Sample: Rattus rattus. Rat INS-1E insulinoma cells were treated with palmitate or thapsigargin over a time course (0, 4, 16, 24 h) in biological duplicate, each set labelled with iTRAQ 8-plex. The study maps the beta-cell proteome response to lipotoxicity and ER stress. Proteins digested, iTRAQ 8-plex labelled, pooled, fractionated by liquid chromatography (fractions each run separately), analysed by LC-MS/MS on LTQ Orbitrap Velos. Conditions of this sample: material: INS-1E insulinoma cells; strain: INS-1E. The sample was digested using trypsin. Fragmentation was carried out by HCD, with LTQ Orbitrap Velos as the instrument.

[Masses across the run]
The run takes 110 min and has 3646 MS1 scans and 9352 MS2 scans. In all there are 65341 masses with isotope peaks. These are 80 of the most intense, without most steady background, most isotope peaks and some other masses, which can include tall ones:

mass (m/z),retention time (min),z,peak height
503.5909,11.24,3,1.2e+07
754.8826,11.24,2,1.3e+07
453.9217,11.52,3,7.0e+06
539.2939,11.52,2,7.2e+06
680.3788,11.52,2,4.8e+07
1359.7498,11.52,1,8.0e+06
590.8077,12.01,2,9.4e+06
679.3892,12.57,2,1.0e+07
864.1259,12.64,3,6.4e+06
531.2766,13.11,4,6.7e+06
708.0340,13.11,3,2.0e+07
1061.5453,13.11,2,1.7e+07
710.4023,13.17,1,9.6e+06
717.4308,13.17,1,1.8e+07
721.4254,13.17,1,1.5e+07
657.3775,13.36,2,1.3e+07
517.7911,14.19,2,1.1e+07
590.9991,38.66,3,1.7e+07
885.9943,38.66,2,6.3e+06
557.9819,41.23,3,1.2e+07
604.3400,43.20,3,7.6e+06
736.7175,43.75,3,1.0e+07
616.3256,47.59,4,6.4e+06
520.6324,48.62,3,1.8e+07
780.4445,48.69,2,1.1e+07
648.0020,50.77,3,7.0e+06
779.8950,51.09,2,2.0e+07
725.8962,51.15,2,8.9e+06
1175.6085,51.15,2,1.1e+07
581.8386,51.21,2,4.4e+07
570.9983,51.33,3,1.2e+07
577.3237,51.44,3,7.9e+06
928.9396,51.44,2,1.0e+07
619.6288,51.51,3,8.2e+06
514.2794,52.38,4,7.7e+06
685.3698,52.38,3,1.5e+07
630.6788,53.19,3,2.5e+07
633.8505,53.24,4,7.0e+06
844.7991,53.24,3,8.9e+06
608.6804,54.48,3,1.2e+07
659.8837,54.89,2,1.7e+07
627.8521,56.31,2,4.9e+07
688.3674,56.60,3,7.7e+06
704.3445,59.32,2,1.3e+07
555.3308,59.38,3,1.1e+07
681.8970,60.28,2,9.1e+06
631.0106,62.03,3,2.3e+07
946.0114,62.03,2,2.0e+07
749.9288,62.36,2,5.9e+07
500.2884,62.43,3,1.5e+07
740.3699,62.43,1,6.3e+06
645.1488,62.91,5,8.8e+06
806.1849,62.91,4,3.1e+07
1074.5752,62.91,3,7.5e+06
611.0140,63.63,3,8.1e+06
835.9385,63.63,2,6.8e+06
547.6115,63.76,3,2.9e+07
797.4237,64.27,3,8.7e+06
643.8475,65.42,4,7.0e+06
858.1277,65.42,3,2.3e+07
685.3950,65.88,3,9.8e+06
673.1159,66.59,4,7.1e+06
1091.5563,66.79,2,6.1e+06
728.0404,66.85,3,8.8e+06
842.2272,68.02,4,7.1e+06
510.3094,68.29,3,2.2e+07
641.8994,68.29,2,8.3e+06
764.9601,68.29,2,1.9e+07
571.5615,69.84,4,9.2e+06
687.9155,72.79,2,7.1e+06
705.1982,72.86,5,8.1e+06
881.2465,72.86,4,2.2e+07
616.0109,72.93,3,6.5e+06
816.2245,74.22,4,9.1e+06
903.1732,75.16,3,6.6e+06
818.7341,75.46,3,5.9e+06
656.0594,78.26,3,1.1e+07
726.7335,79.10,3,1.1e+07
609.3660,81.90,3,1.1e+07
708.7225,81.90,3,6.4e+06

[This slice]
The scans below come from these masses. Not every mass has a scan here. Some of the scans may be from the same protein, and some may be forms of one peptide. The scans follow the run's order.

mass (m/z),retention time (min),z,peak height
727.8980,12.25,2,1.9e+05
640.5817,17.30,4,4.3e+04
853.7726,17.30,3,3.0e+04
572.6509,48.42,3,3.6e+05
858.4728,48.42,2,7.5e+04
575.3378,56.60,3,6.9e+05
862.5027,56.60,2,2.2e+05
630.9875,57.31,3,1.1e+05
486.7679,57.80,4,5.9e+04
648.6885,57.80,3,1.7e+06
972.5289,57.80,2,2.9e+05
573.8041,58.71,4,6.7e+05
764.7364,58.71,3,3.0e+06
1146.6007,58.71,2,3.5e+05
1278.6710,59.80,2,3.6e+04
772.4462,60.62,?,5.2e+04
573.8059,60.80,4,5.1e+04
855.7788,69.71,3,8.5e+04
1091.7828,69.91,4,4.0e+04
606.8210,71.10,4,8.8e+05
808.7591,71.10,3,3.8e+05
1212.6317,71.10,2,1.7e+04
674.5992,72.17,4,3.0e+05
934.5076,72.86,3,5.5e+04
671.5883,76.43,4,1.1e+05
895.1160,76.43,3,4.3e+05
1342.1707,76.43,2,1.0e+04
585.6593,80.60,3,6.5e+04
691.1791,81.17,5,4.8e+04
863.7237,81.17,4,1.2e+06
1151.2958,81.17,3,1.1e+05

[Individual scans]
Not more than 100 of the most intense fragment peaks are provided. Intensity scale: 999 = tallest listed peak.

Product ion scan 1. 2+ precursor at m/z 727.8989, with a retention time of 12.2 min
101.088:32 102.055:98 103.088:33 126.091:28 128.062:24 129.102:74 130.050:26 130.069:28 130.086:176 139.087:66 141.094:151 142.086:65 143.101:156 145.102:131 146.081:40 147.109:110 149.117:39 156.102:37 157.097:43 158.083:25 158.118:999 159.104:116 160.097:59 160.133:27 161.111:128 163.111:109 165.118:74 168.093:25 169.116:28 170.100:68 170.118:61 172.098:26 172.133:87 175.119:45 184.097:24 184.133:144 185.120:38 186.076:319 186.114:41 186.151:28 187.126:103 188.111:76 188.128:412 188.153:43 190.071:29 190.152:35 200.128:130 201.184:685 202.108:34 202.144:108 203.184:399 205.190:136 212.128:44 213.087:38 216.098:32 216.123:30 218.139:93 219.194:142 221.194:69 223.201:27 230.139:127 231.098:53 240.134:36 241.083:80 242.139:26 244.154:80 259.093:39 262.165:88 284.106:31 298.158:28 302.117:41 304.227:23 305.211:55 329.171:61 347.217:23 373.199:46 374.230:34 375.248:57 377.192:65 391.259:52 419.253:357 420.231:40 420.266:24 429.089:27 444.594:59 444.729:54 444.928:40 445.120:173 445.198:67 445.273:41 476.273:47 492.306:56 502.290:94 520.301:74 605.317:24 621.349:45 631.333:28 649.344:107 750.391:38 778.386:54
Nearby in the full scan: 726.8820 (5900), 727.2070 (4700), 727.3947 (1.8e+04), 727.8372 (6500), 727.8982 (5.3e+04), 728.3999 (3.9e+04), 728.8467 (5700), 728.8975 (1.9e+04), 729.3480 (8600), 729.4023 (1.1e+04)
Peak assignments:
419.253,b1
649.344,b3
102.055,imm(E)
502.290,b2-H2O
520.301,b2
492.306,a2
305.211,intact tag
778.386,b4
391.259,a1
621.349,a3
750.391,a4
631.333,b3-H2O
Proposed sequence: [iTRAQ8plex]-NTEEEK[iTRAQ8plex]P
How sure: 90%
Protein: Peroxidasin (Pxdn, A0A0G2JWB6, Rattus norvegicus)

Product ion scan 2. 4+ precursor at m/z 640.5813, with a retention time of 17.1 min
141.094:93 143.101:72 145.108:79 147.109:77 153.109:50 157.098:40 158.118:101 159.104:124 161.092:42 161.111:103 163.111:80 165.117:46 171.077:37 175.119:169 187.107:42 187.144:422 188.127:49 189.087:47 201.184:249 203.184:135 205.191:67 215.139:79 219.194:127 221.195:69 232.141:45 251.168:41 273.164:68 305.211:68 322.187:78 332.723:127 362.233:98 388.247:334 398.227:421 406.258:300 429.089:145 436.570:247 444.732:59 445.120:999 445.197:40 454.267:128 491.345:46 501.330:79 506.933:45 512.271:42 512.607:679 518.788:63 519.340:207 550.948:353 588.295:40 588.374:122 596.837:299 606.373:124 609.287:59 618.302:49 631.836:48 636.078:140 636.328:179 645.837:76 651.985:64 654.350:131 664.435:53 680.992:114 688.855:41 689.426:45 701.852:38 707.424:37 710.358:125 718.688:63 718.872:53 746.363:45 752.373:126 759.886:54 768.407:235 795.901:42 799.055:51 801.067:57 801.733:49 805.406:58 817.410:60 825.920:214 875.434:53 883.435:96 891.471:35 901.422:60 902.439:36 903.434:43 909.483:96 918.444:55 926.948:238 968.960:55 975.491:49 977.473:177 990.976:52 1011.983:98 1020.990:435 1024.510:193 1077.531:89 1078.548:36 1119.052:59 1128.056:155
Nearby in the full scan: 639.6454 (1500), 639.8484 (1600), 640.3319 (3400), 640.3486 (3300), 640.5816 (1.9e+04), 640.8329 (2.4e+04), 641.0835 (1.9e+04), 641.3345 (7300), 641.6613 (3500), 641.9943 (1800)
Peak assignments:
512.607,y10+++
1020.990,y15++
398.227,y7+++
550.948,y11+++
406.258,b1
596.837,y7++
436.570,y8+++
926.948,y13++
768.407,y10++
825.920,y11++
519.340,b2
1024.510,b7
636.328,p-NH3++++
977.473,y14++
175.119,y1
636.078,p-H2O++++
654.350,y8++
454.267,y5++
332.723,y3++
710.358,y9-NH3++
606.373,b3
680.992,y15+++
1011.983,y15-H2O++
909.483,b6
883.435,y12++
1077.531,y16++
501.330,b2-H2O
645.837,y8-NH3++
305.211,intact tag
651.985,y14+++
718.688,y16+++
518.788,y6++
817.410,y11-NH3++
968.960,y14-NH3++
918.444,y13-NH3++
759.886,y10-NH3++
664.435,y3
718.872,y9++
618.302,y13+++
189.087,internal-ST
491.345,a2
232.141,y2
161.092,internal-ST-CO
171.077,internal-ST-H2O
707.424,b4
891.471,b6-H2O
Proposed sequence: [iTRAQ8plex]-TLSTSDDVEDRENEK[iTRAQ8plex]GR
How sure: 99%
Protein: Exocyst complex component 4 (Exoc4, Q62824, Rattus norvegicus)

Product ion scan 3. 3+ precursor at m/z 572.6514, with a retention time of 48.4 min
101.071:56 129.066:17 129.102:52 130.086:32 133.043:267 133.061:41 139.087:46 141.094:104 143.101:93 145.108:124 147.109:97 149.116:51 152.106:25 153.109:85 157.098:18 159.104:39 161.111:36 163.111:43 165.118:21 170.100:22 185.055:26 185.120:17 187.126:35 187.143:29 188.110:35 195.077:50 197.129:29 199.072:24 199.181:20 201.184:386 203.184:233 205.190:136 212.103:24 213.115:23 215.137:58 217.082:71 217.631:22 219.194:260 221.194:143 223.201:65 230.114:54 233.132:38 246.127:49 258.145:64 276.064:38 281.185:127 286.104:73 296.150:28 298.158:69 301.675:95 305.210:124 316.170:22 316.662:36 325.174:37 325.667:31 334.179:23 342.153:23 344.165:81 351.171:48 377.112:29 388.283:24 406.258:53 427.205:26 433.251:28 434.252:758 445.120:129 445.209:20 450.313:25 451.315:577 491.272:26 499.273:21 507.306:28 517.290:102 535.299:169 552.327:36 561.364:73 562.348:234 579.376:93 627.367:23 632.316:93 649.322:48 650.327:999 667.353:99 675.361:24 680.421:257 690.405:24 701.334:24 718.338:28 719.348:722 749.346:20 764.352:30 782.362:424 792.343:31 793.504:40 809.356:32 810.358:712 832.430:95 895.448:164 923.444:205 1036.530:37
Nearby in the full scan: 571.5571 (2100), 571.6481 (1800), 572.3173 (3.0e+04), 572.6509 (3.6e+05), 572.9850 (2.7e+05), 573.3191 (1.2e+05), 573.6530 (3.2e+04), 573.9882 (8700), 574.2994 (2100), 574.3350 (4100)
Peak assignments:
650.327,b3
434.252,b1
810.358,b4
451.315,y1
782.362,a4
133.043,imm(C(cam))
680.421,y3
562.348,y2-NH3
923.444,b5
535.299,b2
895.448,a5
305.210,intact tag
517.290,b2-H2O
579.376,y2
632.316,b3-H2O
561.364,y2-H2O
217.082,internal-TD
215.137,internal-LT
101.071,imm(Q)
230.114,internal-TQ
406.258,a1
793.504,y4
276.064,internal-DC[Carbamidomethyl]
1036.530,b6
792.343,b4-H2O
197.129,internal-LT-H2O
377.112,internal-TDC[Carbamidomethyl]
187.143,internal-LT-CO
507.306,a2
199.072,internal-TD-H2O
212.103,internal-TQ-H2O
Proposed sequence: [iTRAQ8plex]-ETDC[Carbamidomethyl]LLTQK[iTRAQ8plex]
How sure: 99%
Protein: Poly(A) polymerase (Papola, A0A8I6A6U9, Rattus norvegicus)

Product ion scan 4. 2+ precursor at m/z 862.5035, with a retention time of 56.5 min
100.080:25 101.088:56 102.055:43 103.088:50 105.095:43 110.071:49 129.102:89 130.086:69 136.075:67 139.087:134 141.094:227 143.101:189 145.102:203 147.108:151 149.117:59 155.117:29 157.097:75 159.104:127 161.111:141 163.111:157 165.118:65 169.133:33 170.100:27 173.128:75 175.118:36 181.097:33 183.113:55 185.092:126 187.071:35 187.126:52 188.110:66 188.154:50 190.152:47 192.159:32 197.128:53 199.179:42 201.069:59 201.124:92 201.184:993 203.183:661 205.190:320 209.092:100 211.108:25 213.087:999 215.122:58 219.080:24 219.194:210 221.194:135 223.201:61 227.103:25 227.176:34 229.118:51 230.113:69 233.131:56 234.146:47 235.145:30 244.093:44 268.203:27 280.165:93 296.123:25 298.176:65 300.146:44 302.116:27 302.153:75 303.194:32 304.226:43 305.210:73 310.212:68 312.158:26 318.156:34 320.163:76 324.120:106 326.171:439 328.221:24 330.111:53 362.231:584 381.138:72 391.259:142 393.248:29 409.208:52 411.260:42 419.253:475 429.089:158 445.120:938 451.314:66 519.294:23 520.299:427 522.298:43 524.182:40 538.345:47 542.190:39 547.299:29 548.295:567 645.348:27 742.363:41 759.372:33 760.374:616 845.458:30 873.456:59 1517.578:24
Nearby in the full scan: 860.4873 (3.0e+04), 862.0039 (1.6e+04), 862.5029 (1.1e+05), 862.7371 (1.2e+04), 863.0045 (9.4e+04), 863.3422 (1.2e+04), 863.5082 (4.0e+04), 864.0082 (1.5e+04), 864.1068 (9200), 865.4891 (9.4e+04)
Peak assignments:
760.374,b5
362.231,b1
548.295,b3
419.253,b2
326.171,internal-PDL
520.299,a3
391.259,a2
305.210,intact tag
310.212,internal-LLT-H2O
451.314,y1
873.456,b6
538.345,y2
102.055,imm(E)
742.363,b5-H2O
845.458,a6
645.348,b4
328.221,internal-LLT
Proposed sequence: [iTRAQ8plex]-GGEPDLLTVSK[iTRAQ8plex]
How sure: 99%
Protein: Nucleolar GTP-binding protein 2 (Gnl2, F7ENI9, Rattus norvegicus)

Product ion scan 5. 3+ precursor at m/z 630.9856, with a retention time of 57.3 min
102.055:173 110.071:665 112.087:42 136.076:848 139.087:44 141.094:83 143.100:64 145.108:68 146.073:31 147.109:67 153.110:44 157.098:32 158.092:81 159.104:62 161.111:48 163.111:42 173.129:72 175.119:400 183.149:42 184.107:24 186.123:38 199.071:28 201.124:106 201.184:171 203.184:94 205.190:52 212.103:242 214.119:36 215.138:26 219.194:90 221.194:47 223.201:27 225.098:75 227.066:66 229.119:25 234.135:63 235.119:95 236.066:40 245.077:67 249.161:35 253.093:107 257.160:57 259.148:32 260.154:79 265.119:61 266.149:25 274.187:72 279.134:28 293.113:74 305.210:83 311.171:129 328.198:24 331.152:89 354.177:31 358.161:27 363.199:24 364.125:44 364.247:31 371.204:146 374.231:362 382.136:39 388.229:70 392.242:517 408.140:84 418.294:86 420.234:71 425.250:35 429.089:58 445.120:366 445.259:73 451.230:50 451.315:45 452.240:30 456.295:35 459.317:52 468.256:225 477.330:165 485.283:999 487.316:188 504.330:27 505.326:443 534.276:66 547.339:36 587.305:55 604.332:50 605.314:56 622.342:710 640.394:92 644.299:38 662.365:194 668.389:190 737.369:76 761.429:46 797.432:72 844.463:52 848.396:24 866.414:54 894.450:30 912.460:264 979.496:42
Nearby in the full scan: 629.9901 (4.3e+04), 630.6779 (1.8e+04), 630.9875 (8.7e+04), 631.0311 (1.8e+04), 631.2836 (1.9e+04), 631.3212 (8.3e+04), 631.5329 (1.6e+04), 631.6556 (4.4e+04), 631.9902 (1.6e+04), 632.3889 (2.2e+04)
Peak assignments:
485.283,y4
136.076,imm(Y)
622.342,y5
110.071,imm(H)
392.242,b1
505.326,b2
175.119,y1
912.460,b5
212.103,internal-PN
468.256,y4-NH3
668.389,b3
487.316,b2-H2O
102.055,imm(E)
477.330,a2
371.204,y3-NH3
311.171,internal-PNV
253.093,internal-DH
201.124,internal-DL-CO
235.119,internal-HP
640.394,a3
408.140,internal-YED
305.210,intact tag
158.092,y1-NH3
737.369,y6
225.098,internal-DH-CO
293.113,internal-YE
274.187,y2
797.432,b4
388.229,y3
245.077,internal-ED
227.066,internal-ED-H2O
265.119,internal-YE-CO
257.160,y2-NH3
605.314,y5-NH3
866.414,y7
364.125,internal-EDH-H2O
112.087,imm(R-NH3)
979.496,y8
382.136,internal-EDH
186.123,internal-NV-CO
214.119,internal-NV
364.247,a1
894.450,b5-H2O
358.161,internal-EDL
229.119,internal-DL
848.396,y7-H2O
184.107,internal-PN-CO
Proposed sequence: [iTRAQ8plex]-SLYEDLEDHPNVR
How sure: 99%
Protein: von Hippel-Lindau disease tumor suppressor (Vhl, Q64259, Rattus norvegicus)

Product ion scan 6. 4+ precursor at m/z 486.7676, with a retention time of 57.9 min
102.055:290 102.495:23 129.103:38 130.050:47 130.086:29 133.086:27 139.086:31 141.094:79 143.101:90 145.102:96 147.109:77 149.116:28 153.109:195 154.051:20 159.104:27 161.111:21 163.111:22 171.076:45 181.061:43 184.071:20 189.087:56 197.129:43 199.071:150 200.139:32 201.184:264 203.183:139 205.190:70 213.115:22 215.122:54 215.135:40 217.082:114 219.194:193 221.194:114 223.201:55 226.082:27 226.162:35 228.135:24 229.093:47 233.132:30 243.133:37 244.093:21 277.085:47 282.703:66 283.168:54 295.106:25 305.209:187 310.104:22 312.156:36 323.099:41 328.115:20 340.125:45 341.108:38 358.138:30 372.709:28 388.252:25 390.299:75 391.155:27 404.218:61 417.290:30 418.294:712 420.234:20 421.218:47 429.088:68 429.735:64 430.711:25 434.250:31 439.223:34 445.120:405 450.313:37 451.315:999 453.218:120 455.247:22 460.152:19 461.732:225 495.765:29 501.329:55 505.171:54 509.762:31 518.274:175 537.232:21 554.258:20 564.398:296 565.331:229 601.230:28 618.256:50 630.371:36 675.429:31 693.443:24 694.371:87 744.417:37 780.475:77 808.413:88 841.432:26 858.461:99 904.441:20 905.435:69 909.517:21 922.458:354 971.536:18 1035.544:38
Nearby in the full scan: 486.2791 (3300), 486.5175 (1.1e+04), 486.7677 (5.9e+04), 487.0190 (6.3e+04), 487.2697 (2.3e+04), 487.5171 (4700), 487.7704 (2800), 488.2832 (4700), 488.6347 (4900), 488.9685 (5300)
Peak assignments:
451.315,y1
418.294,b1
922.458,b5
564.398,y2
102.055,imm(E)
565.331,b2
305.209,intact tag
858.461,b5-CH4SO
808.413,b4
694.371,b3
780.475,y4
390.299,a1
905.435,b5-NH3
282.703,y2++
501.329,b2-CH4SO
505.171,internal-M[Oxidation]ENN
340.125,internal-ENN-H2O
1035.544,b6
744.417,b4-CH4SO
630.371,b3-CH4SO
226.162,y1++
675.429,y3-H2O
358.138,internal-ENN
693.443,y3
909.517,y5
904.441,b5-H2O
971.536,b6-CH4SO
Proposed sequence: [iTRAQ8plex]-IM[Oxidation]ENNLESELK[iTRAQ8plex]
How sure: 99%
Protein: Dedicator of cytokinesis 7 (Dock7, A0A8I6ACL2, Rattus norvegicus)

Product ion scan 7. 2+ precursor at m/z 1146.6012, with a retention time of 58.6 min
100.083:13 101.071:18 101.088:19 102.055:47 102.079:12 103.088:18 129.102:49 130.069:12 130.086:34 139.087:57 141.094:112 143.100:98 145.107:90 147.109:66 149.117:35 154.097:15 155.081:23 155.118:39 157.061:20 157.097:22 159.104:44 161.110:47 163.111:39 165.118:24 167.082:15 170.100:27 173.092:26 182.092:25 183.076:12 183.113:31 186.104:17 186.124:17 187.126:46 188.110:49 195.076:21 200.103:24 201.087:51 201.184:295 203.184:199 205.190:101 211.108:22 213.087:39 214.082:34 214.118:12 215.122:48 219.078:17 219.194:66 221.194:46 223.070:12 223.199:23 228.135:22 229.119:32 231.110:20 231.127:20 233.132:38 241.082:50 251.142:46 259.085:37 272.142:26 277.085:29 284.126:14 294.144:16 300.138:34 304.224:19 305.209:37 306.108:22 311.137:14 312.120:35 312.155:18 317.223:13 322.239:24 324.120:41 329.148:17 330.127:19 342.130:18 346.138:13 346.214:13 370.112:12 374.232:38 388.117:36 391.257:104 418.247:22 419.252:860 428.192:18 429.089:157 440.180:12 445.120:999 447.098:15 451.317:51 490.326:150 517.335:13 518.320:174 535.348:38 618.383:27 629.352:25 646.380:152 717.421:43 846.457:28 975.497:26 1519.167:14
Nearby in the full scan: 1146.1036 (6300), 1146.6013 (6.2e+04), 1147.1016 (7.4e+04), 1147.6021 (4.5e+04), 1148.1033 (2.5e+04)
Peak assignments:
419.252,b1
518.320,b2
646.380,b3
490.326,a2
391.257,a1
451.317,y1
102.055,imm(E)
717.421,b4
305.209,intact tag
312.120,internal-AEE-H2O
846.457,b5
618.383,a3
975.497,b6
629.352,b3-NH3
330.127,internal-AEE
101.071,imm(Q)
329.148,internal-QAE
311.137,internal-QAE-H2O
Proposed sequence: [iTRAQ8plex]-NVQAEEM[Oxidation]VEFSSGLK[iTRAQ8plex]
How sure: 99%
Protein: ATP synthase F(1) complex subunit alpha, mitochondrial (Atp5f1a, P15999, Rattus norvegicus)

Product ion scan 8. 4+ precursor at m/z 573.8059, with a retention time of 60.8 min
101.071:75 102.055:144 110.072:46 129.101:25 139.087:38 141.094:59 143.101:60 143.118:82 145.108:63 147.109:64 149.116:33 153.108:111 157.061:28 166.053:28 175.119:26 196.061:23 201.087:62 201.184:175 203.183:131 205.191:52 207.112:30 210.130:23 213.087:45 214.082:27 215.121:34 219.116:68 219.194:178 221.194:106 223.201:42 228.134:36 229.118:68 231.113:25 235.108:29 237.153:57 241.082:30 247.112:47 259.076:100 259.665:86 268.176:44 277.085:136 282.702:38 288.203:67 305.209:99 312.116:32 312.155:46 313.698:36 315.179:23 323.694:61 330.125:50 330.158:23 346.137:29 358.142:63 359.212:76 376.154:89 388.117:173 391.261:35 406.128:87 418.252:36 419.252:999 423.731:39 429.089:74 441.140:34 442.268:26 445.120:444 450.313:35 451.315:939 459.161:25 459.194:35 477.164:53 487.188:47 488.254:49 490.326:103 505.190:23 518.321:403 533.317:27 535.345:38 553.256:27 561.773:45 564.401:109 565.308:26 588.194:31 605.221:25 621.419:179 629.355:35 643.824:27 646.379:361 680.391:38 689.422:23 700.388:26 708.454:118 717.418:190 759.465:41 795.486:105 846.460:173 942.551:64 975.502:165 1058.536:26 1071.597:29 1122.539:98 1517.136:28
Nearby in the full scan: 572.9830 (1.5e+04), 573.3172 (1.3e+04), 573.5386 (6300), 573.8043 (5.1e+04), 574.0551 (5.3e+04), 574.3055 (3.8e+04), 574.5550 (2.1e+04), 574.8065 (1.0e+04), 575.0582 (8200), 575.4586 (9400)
Same neutral mass as scan 7, in a different charge state, but 2 min later. The peaks in common include that scan's b1, b2, b3, b4, b5, b6 and y1.
Peak assignments:
419.252,b1
451.315,y1
518.321,b2
646.379,b3
717.418,b4
621.419,y3
846.460,b5
388.117,internal-EEM[Oxidation]-H2O
975.502,b6
102.055,imm(E)
277.085,internal-EM[Oxidation]
708.454,y4
564.401,y2
795.486,y5
490.326,a2
259.076,internal-EM[Oxidation]-H2O
305.209,intact tag
1122.539,b7
376.154,internal-EM[Oxidation]V
406.128,internal-EEM[Oxidation]
101.071,imm(Q)
229.118,internal-VE
219.116,internal-M[Oxidation]V-CO
942.551,y6
358.142,internal-EM[Oxidation]V-H2O
201.087,internal-AE
477.164,internal-AEEM[Oxidation]
330.125,internal-AEE
247.112,internal-M[Oxidation]V
282.702,y2++
228.134,internal-VQ
391.261,a1
629.355,b3-NH3
312.116,internal-AEE-H2O
207.112,internal-FS-CO
235.108,internal-FS
1071.597,y7
700.388,b4-NH3
1058.536,b7-CH4SO
505.190,internal-EEM[Oxidation]V
689.422,a4
Proposed sequence: [iTRAQ8plex]-NVQAEEM[Oxidation]VEFSSGLK[iTRAQ8plex]
How sure: 99%
Protein: ATP synthase F(1) complex subunit alpha, mitochondrial (Atp5f1a, P15999, Rattus norvegicus)

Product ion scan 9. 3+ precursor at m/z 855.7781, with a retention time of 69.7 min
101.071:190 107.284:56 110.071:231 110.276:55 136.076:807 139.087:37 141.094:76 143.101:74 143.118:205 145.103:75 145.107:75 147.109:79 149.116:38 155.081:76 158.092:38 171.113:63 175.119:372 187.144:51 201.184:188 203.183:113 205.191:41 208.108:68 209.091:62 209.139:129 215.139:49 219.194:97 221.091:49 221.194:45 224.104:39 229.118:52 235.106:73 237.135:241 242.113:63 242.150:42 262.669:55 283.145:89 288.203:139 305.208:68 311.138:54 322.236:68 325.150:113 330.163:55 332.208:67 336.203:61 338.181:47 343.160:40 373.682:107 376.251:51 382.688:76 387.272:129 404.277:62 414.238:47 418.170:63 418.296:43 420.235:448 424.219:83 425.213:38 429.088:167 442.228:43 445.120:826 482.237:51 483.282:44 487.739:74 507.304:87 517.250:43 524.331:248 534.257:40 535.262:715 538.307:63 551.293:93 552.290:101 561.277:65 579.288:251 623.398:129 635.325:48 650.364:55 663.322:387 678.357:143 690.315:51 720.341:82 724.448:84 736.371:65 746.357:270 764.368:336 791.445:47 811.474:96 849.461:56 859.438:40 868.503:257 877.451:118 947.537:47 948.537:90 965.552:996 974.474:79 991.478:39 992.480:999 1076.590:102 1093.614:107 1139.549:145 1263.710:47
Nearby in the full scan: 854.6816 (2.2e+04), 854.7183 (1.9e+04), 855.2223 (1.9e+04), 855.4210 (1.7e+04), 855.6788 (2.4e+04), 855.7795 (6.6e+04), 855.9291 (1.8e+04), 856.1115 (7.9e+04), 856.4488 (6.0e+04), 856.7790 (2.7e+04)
Peak assignments:
992.480,b6
965.552,y9
136.076,imm(Y)
535.262,b2
420.235,b1
663.322,b3
175.119,y1
764.368,b4
746.357,b4-H2O
868.503,y8
579.288,internal-PGSTVH
524.331,y4
237.135,internal-VH
110.071,imm(H)
143.118,internal-GI-CO
101.071,imm(Q)
1139.549,b7
288.203,y2
387.272,y3
209.139,internal-VH-CO
623.398,y5
877.451,b5
1093.614,y10
1076.590,y10-NH3
811.474,y7
948.537,y9-NH3
283.145,internal-QPG
507.304,y4-NH3
724.448,y6
974.474,b6-H2O
155.081,internal-PG
305.208,intact tag
736.371,a4
171.113,internal-GI
242.113,internal-PGS
538.307,y10-H2O++
336.203,internal-VHV
849.461,a5
330.163,internal-TLD
262.669,y4++
311.138,internal-FY
229.118,internal-LD
187.144,internal-TL-CO
215.139,internal-TL
221.091,internal-YG
635.325,a3
947.537,y9-H2O
1263.710,y12
338.181,internal-TVH
483.282,y9++
442.228,internal-PGSTV
517.250,b2-H2O
242.150,internal-IQ
859.438,b5-H2O
343.160,internal-PGST
224.104,internal-PGS-H2O
158.092,y1-NH3
425.213,internal-STVH
Proposed sequence: [iTRAQ8plex]-DDQTLDFYGIQPGSTVHVLR
How sure: 99%
Protein: Ubiquitin-like 7 (Ubl7, A0A8I5ZWS3, Rattus norvegicus)

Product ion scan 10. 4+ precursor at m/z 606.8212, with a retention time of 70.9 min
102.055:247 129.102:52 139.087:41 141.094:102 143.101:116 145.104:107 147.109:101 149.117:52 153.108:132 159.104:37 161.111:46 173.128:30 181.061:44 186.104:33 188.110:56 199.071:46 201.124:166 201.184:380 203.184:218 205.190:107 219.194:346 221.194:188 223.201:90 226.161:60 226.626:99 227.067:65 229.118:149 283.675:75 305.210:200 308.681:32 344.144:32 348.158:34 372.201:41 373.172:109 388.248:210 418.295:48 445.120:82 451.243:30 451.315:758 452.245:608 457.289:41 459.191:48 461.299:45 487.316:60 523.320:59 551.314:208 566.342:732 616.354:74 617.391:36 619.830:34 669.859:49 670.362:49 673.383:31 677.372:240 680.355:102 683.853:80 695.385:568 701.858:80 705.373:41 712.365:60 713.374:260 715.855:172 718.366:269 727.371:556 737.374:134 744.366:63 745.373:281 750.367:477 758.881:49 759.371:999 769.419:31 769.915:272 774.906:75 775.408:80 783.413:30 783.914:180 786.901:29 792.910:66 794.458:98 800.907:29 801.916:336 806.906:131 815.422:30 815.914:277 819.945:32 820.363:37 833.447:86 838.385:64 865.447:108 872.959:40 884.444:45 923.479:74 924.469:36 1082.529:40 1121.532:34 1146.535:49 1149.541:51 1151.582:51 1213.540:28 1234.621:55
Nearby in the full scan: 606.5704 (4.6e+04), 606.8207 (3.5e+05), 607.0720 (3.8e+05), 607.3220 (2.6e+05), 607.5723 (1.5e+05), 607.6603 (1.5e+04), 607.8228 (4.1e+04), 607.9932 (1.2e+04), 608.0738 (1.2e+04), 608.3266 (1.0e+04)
Peak assignments:
759.371,b11++
451.315,y1
566.342,y2
452.245,b1
695.385,y3
750.367,b11-H2O++
815.914,b12++
102.055,imm(E)
677.372,y3-H2O
551.314,b2
305.210,intact tag
715.855,b10++
201.124,internal-SI
229.118,internal-VE
737.374,b4
806.906,b12-H2O++
865.447,b13++
680.355,b3
794.458,y4
283.675,y2++
616.354,b3-CH4SO
226.161,y1++
487.316,b2-CH4SO
523.320,a2
1146.535,b7
884.444,b5
372.201,internal-RGAS
872.959,y13++
1082.529,b7-CH4SO
344.144,internal-VED
673.383,b4-CH4SO
173.128,internal-SI-CO
Proposed sequence: [iTRAQ8plex]-M[Oxidation]VEGFFDRGASIVEDK[iTRAQ8plex]
How sure: 99%
Protein: Glutamate dehydrogenase 1, mitochondrial (Glud1, P10860, Rattus norvegicus)

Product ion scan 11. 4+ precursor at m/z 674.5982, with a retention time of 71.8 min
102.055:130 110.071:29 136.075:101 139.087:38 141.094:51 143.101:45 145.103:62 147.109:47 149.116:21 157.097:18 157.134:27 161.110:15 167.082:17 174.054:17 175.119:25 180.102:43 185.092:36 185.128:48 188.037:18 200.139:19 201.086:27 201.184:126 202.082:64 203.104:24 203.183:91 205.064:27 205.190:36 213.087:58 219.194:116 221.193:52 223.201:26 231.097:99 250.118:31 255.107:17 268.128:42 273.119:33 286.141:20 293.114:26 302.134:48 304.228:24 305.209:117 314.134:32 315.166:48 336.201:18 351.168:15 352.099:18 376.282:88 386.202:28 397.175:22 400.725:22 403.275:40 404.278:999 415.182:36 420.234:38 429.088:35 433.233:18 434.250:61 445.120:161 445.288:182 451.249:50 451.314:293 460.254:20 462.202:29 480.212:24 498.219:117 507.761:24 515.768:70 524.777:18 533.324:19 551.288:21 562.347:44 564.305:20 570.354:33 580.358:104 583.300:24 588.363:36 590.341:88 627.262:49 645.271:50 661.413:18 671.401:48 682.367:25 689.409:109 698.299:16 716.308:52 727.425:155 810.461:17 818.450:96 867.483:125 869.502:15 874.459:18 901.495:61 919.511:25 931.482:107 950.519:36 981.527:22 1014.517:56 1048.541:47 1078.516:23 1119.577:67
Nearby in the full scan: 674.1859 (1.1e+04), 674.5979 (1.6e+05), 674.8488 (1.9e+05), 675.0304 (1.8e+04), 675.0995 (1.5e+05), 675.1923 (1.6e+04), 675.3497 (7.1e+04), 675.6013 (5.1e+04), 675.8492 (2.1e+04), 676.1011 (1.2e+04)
Peak assignments:
404.278,b1
451.314,y1
727.425,y3
102.055,imm(E)
867.483,y5-CH4SO
305.209,intact tag
689.409,b4
931.482,y5
580.358,y2
818.450,b5
376.282,a1
1119.577,b8
901.495,b6-H2O
1014.517,y6-CH4SO
645.271,internal-PSTETE
302.134,internal-TEA
315.166,internal-SNL
671.401,b4-H2O
1048.541,b7
562.347,y2-H2O
268.128,internal-PST-H2O
415.182,internal-PSTE
588.363,b3
570.354,b3-H2O
273.119,internal-ASN
462.202,internal-SNLM[Oxidation]
386.202,internal-LASN
1078.516,y6
286.141,internal-PST
874.459,y4
352.099,internal-M[Oxidation]GM[Oxidation]
661.413,a4
810.461,y4-CH4SO
255.107,internal-ASN-H2O
Proposed sequence: [iTRAQ8plex]-VPSTETEALASNLM[Oxidation]GM[Oxidation]FEK[iTRAQ8plex]
How sure: 99%
Protein: Rab GDP dissociation inhibitor alpha (Gdi1, P50398, Rattus norvegicus)

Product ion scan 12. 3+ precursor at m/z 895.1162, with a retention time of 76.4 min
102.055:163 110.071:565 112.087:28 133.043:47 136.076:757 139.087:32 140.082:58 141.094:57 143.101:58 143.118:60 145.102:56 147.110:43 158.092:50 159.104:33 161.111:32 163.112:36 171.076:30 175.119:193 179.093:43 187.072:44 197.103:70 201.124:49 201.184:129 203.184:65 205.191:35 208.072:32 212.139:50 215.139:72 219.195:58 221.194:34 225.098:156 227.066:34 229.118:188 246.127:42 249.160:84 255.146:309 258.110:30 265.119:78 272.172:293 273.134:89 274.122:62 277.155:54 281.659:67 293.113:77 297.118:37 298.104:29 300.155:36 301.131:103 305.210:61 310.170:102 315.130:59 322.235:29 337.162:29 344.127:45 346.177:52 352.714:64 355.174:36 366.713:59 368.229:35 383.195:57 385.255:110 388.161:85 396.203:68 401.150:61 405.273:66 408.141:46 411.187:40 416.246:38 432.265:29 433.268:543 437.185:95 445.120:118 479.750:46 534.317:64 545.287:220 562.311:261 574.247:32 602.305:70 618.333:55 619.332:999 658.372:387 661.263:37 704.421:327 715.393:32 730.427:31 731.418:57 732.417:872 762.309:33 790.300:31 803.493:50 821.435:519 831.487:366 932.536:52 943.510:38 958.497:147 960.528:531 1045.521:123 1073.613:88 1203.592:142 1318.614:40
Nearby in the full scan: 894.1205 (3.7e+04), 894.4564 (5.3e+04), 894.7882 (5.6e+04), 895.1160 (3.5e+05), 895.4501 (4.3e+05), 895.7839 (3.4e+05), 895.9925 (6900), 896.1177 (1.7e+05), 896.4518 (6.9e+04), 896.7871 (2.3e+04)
Peak assignments:
619.332,b3
732.417,b4
136.076,imm(Y)
110.071,imm(H)
433.268,b1
960.528,b6
821.435,y6
658.372,y5
831.487,b5
704.421,a4
255.146,y2-NH3
272.172,y2
562.311,b2
545.287,y4
175.119,y1
229.118,internal-VE
102.055,imm(E)
225.098,internal-SH
958.497,y7
1203.592,y10
1045.521,y8
385.255,y3
301.131,internal-HY
437.185,internal-YLC[Carbamidomethyl]
273.134,internal-HY-CO
1073.613,b7
388.161,internal-SHY
249.160,internal-IY-CO
265.119,internal-YE-CO
293.113,internal-YE
602.305,y10++
197.103,internal-SH-CO
405.273,a1
534.317,a2
274.122,internal-LC[Carbamidomethyl]
305.210,intact tag
277.155,internal-IY
932.536,a6
158.092,y1-NH3
803.493,a5
201.124,internal-VE-CO
133.043,imm(C(cam))
479.750,y7++
408.141,internal-YED
187.072,internal-EG
246.127,internal-LC[Carbamidomethyl]-CO
1318.614,y11
943.510,b6-NH3
300.155,internal-EGI
368.229,y3-NH3
574.247,internal-HYLC[Carbamidomethyl]
715.393,b4-NH3
112.087,imm(R-NH3)
Proposed sequence: [iTRAQ8plex]-QEGIVEIYEDGTSHYLC[Carbamidomethyl]LPR
How sure: 99%
Protein: Myosin light chain kinase, smooth muscle (Mylk, D3ZFU9, Rattus norvegicus)

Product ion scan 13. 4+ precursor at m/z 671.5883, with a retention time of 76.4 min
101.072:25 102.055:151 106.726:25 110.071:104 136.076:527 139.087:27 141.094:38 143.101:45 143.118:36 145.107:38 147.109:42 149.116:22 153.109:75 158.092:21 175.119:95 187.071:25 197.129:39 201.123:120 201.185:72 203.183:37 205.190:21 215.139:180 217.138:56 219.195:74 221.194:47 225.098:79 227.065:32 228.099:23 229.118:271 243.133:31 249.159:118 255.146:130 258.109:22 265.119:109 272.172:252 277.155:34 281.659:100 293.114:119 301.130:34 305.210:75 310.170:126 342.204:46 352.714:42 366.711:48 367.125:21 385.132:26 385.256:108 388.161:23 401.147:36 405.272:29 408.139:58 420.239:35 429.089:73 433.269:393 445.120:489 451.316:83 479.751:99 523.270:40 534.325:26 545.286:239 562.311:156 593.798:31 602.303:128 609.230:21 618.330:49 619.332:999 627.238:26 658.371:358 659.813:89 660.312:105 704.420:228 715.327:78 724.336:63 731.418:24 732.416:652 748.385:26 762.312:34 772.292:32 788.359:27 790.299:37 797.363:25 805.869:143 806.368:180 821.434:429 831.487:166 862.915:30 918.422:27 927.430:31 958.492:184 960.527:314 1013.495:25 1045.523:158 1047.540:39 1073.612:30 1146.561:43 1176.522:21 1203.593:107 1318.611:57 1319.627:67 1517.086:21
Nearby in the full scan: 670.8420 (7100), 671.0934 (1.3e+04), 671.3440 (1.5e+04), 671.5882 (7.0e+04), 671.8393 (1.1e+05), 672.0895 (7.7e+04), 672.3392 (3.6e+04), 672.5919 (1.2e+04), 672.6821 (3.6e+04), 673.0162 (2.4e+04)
The same neutral mass as scan 12, at another charge and at about the same time. Recurring here: scan 12's y5, y6, y7, y7++, y8, y10, y10++ and y11.
Peak assignments:
619.332,b3
732.416,b4
136.076,imm(Y)
821.434,y6
433.269,b1
658.371,y5
960.527,b6
229.118,internal-VE
272.172,y2
545.286,y4
704.420,a4
958.492,y7
215.139,internal-EI-CO
806.368,y13++ 13C
831.487,b5
1045.523,y8
562.311,b2
102.055,imm(E)
805.869,y13++
255.146,y2-NH3
602.303,y10++
201.123,internal-VE-CO
293.114,internal-YE
249.159,internal-IY-CO
265.119,internal-YE-CO
385.256,y3
1203.593,y10
660.312,y11++ 13C
110.071,imm(H)
479.751,y7++
175.119,y1
659.813,y11++
225.098,internal-SH
715.327,y12-H2O++
305.210,intact tag
1319.627,y11 13C
724.336,y12++
408.139,internal-YED
1318.611,y11
342.204,internal-IVE
1146.561,y9
523.270,y8++
301.130,internal-HY
277.155,internal-IY
243.133,internal-EI
1073.612,b7
405.272,a1
918.422,y15-NH3++
534.325,a2
797.363,y13-NH3++
187.071,internal-EG
1013.495,b15++
101.072,imm(Q)
388.161,internal-SHY
158.092,y1-NH3
Proposed sequence: [iTRAQ8plex]-QEGIVEIYEDGTSHYLC[Carbamidomethyl]LPR
How sure: 99%
Protein: Myosin light chain kinase, smooth muscle (Mylk, D3ZFU9, Rattus norvegicus)

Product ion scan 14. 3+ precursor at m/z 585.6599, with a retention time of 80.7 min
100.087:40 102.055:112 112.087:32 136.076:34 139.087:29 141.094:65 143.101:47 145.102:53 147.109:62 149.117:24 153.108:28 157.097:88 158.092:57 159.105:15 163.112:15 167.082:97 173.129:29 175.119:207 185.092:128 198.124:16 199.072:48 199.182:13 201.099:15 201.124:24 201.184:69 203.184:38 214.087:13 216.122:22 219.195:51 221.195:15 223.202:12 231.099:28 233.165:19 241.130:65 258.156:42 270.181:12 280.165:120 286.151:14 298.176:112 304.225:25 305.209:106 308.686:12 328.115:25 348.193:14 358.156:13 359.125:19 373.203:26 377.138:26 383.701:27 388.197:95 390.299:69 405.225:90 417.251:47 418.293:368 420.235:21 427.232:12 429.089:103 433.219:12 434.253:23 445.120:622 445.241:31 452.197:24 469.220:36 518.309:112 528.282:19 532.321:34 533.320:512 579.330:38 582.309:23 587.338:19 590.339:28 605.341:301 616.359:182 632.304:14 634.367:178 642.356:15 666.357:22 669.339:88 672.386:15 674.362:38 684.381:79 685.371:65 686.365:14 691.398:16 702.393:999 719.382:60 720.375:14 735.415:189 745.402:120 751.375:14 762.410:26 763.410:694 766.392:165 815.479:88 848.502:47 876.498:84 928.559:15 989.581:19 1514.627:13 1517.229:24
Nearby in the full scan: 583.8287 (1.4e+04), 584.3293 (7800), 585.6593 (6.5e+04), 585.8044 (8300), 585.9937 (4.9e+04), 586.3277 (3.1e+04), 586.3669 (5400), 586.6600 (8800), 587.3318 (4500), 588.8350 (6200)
Peak assignments:
702.393,y6-CH4SO
763.410,b4
533.320,b2
418.293,b1
605.341,y5-CH4SO
175.119,y1
735.415,a4
616.359,b3-H2O
634.367,b3
766.392,y6
280.165,internal-LPS-H2O
745.402,b4-H2O
298.176,internal-LPS
518.309,y4-CH4SO
102.055,imm(E)
305.209,intact tag
405.225,y3-CH4SO
669.339,y5
815.479,y7-CH4SO
876.498,b5
390.299,a1
158.092,y1-NH3
848.502,a5
258.156,y2-CH4SO
469.220,y3
112.087,imm(R-NH3)
445.241,internal-PSLF
383.701,y6++
452.197,y3-NH3
582.309,y4
989.581,b6
928.559,y8-CH4SO
348.193,internal-SLF
Proposed sequence: [iTRAQ8plex]-IDTEILPSLFM[Oxidation]R
How sure: 99%
Protein: Mediator of RNA polymerase II transcription subunit 16 (Med16, A6K8V2, Rattus norvegicus)

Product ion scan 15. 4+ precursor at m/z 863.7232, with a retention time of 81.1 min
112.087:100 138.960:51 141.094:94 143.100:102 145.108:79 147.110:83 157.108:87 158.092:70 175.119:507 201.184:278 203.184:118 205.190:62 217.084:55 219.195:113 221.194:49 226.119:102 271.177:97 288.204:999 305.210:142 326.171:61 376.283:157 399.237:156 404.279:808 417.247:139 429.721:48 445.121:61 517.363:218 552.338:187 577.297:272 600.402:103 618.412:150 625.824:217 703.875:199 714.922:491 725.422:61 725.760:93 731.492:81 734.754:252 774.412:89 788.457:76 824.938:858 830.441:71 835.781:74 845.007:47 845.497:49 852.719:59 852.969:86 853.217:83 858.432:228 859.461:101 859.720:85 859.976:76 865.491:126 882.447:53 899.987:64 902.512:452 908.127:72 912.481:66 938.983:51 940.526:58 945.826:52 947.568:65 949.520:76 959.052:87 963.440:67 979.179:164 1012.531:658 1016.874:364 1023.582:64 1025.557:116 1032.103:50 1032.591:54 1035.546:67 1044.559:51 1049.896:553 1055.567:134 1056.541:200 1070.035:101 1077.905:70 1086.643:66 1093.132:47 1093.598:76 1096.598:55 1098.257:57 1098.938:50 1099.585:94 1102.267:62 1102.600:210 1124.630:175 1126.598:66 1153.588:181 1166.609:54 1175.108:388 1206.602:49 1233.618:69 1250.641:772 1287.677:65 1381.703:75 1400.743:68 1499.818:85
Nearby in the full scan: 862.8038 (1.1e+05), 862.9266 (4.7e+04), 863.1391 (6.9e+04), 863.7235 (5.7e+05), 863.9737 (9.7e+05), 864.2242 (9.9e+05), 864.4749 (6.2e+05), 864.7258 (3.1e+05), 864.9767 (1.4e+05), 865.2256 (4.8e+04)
Peak assignments:
288.204,y2
824.938,y14++
404.279,b1
1250.641,y11
1012.531,y17++
175.119,y1
714.922,b10++
902.512,b13++
1175.108,y20++
1016.874,y26+++
577.297,y10++
734.754,b16+++
858.432,y7
517.363,b2
625.824,y11++
1056.541,y9
703.875,y12++
552.338,b7++
1153.588,y10
979.179,y25+++
376.283,a1
399.237,y3-H2O
618.412,b3
305.210,intact tag
417.247,y3
1055.567,b25+++
865.491,b20+++
600.402,b3-H2O
226.119,internal-PQ
859.461,p-NH3++++
1070.035,y18++
112.087,imm(R-NH3)
271.177,y2-NH3
959.052,b14++
157.108,y1-H2O
859.720,p-NH3++++ 13C
731.492,b4
788.457,b11++
859.976,p-NH3++++ 13C2
835.781,y21+++
158.092,y1-NH3
1233.618,y11-NH3
1086.643,b7-NH3
947.568,b6
1023.582,b15++
326.171,internal-PLD
940.526,b22+++
217.084,internal-SE
1166.609,y20-NH3++
882.447,y15++
938.983,y16++
845.497,b12++ 13C
429.721,y7++
845.007,b12++
Proposed sequence: [iTRAQ8plex]-VLTLSERPLDFLDLERPPPTPQSEEIR
How sure: 99%
Protein: Mitochondrial fission factor (Mff, Q4KM98, Rattus norvegicus)

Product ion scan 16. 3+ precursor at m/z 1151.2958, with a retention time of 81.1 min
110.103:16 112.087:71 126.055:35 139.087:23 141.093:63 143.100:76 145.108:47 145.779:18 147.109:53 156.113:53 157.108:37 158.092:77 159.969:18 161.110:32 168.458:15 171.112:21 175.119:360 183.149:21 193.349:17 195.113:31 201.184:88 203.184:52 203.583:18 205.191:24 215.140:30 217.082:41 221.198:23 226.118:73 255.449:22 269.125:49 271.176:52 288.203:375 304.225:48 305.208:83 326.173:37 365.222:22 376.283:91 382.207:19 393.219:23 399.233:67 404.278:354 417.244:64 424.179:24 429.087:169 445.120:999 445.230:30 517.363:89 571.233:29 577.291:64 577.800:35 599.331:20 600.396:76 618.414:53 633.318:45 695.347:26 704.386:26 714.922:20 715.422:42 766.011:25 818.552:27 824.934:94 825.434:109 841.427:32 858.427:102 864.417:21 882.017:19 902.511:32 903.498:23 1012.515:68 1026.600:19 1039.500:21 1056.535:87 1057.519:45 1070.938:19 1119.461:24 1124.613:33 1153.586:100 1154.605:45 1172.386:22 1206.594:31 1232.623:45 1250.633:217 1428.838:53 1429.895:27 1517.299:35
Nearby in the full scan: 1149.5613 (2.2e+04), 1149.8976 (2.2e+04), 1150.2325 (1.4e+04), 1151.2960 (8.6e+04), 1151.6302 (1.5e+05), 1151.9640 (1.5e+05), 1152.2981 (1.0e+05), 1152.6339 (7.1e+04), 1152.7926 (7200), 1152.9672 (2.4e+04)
Same neutral mass as scan 15, in a different charge state and at about the same time. The peaks in common include scan 15's y3, y7, y9, y10, y10++, y11, y14++ and y17++.
Peak assignments:
288.203,y2
175.119,y1
404.278,b1
1250.633,y11
825.434,y14++ 13C
858.427,y7
1153.586,y10
824.934,y14++
376.283,a1
517.363,b2
1056.535,y9
305.208,intact tag
158.092,y1-NH3
600.396,b3-H2O
226.118,internal-PQ
112.087,imm(R-NH3)
1012.515,y17++
399.233,y3-H2O
577.291,y10++
417.244,y3
618.414,b3
1428.838,b10
271.176,y2-NH3
633.318,y5
1232.623,y11-H2O
1154.605,y10 13C
217.082,internal-SE
157.108,y1-H2O
326.173,internal-PLD
577.800,y10++ 13C
902.511,b13++
195.113,internal-PP
215.140,internal-LT
571.233,internal-PQSEE
695.347,y12-NH3++
393.219,internal-PPPT
1039.500,y9-NH3
714.922,b10++
Proposed sequence: [iTRAQ8plex]-VLTLSERPLDFLDLERPPPTPQSEEIR
How sure: 99%
Protein: Mitochondrial fission factor (Mff, Q4KM98, Rattus norvegicus)

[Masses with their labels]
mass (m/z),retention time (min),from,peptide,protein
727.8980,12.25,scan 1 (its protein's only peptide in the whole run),[iTRAQ8plex]-NTEEEK[iTRAQ8plex]P,Pxdn (rests on one peptide)
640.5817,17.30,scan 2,[iTRAQ8plex]-TLSTSDDVEDRENEK[iTRAQ8plex]GR,Exoc4
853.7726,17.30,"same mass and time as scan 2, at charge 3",[iTRAQ8plex]-TLSTSDDVEDRENEK[iTRAQ8plex]GR,Exoc4
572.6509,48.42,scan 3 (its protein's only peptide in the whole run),[iTRAQ8plex]-ETDC[Carbamidomethyl]LLTQK[iTRAQ8plex],Papola (rests on one peptide)
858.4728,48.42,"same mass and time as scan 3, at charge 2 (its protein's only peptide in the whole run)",[iTRAQ8plex]-ETDC[Carbamidomethyl]LLTQK[iTRAQ8plex],Papola (rests on one peptide)
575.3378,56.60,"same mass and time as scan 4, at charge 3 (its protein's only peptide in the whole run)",[iTRAQ8plex]-GGEPDLLTVSK[iTRAQ8plex],Gnl2 (rests on one peptide)
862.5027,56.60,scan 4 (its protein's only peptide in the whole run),[iTRAQ8plex]-GGEPDLLTVSK[iTRAQ8plex],Gnl2 (rests on one peptide)
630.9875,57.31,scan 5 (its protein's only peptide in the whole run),[iTRAQ8plex]-SLYEDLEDHPNVR,Vhl (rests on one peptide)
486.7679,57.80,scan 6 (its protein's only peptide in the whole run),[iTRAQ8plex]-IM[Oxidation]ENNLESELK[iTRAQ8plex],Dock7 (rests on one peptide)
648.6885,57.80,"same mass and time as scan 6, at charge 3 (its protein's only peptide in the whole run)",[iTRAQ8plex]-IM[Oxidation]ENNLESELK[iTRAQ8plex],Dock7 (rests on one peptide)
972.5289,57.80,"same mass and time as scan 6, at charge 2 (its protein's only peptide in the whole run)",[iTRAQ8plex]-IM[Oxidation]ENNLESELK[iTRAQ8plex],Dock7 (rests on one peptide)
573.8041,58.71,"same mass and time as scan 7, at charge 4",[iTRAQ8plex]-NVQAEEM[Oxidation]VEFSSGLK[iTRAQ8plex],Atp5f1a
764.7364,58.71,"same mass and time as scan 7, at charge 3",[iTRAQ8plex]-NVQAEEM[Oxidation]VEFSSGLK[iTRAQ8plex],Atp5f1a
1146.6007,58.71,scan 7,[iTRAQ8plex]-NVQAEEM[Oxidation]VEFSSGLK[iTRAQ8plex],Atp5f1a
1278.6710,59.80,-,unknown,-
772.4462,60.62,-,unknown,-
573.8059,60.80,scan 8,[iTRAQ8plex]-NVQAEEM[Oxidation]VEFSSGLK[iTRAQ8plex],Atp5f1a
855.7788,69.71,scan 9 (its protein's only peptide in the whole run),[iTRAQ8plex]-DDQTLDFYGIQPGSTVHVLR,Ubl7 (rests on one peptide)
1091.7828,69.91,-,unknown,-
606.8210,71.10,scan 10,[iTRAQ8plex]-M[Oxidation]VEGFFDRGASIVEDK[iTRAQ8plex],Glud1
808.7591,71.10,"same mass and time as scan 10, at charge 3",[iTRAQ8plex]-M[Oxidation]VEGFFDRGASIVEDK[iTRAQ8plex],Glud1
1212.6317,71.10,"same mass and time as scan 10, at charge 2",[iTRAQ8plex]-M[Oxidation]VEGFFDRGASIVEDK[iTRAQ8plex],Glud1
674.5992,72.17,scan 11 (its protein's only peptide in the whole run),[iTRAQ8plex]-VPSTETEALASNLM[Oxidation]GM[Oxidation]FEK[iTRAQ8plex],Gdi1 (rests on one peptide)
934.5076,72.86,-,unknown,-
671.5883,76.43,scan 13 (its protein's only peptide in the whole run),[iTRAQ8plex]-QEGIVEIYEDGTSHYLC[Carbamidomethyl]LPR,Mylk (rests on one peptide)
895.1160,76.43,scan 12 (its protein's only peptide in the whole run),[iTRAQ8plex]-QEGIVEIYEDGTSHYLC[Carbamidomethyl]LPR,Mylk (rests on one peptide)
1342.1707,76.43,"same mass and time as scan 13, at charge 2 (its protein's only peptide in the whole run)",[iTRAQ8plex]-QEGIVEIYEDGTSHYLC[Carbamidomethyl]LPR,Mylk (rests on one peptide)
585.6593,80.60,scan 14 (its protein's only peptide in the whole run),[iTRAQ8plex]-IDTEILPSLFM[Oxidation]R,Med16 (rests on one peptide)
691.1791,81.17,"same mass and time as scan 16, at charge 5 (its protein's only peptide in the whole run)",[iTRAQ8plex]-VLTLSERPLDFLDLERPPPTPQSEEIR,Mff (rests on one peptide)
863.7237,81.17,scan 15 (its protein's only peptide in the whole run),[iTRAQ8plex]-VLTLSERPLDFLDLERPPPTPQSEEIR,Mff (rests on one peptide)
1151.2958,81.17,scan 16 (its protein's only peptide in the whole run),[iTRAQ8plex]-VLTLSERPLDFLDLERPPPTPQSEEIR,Mff (rests on one peptide)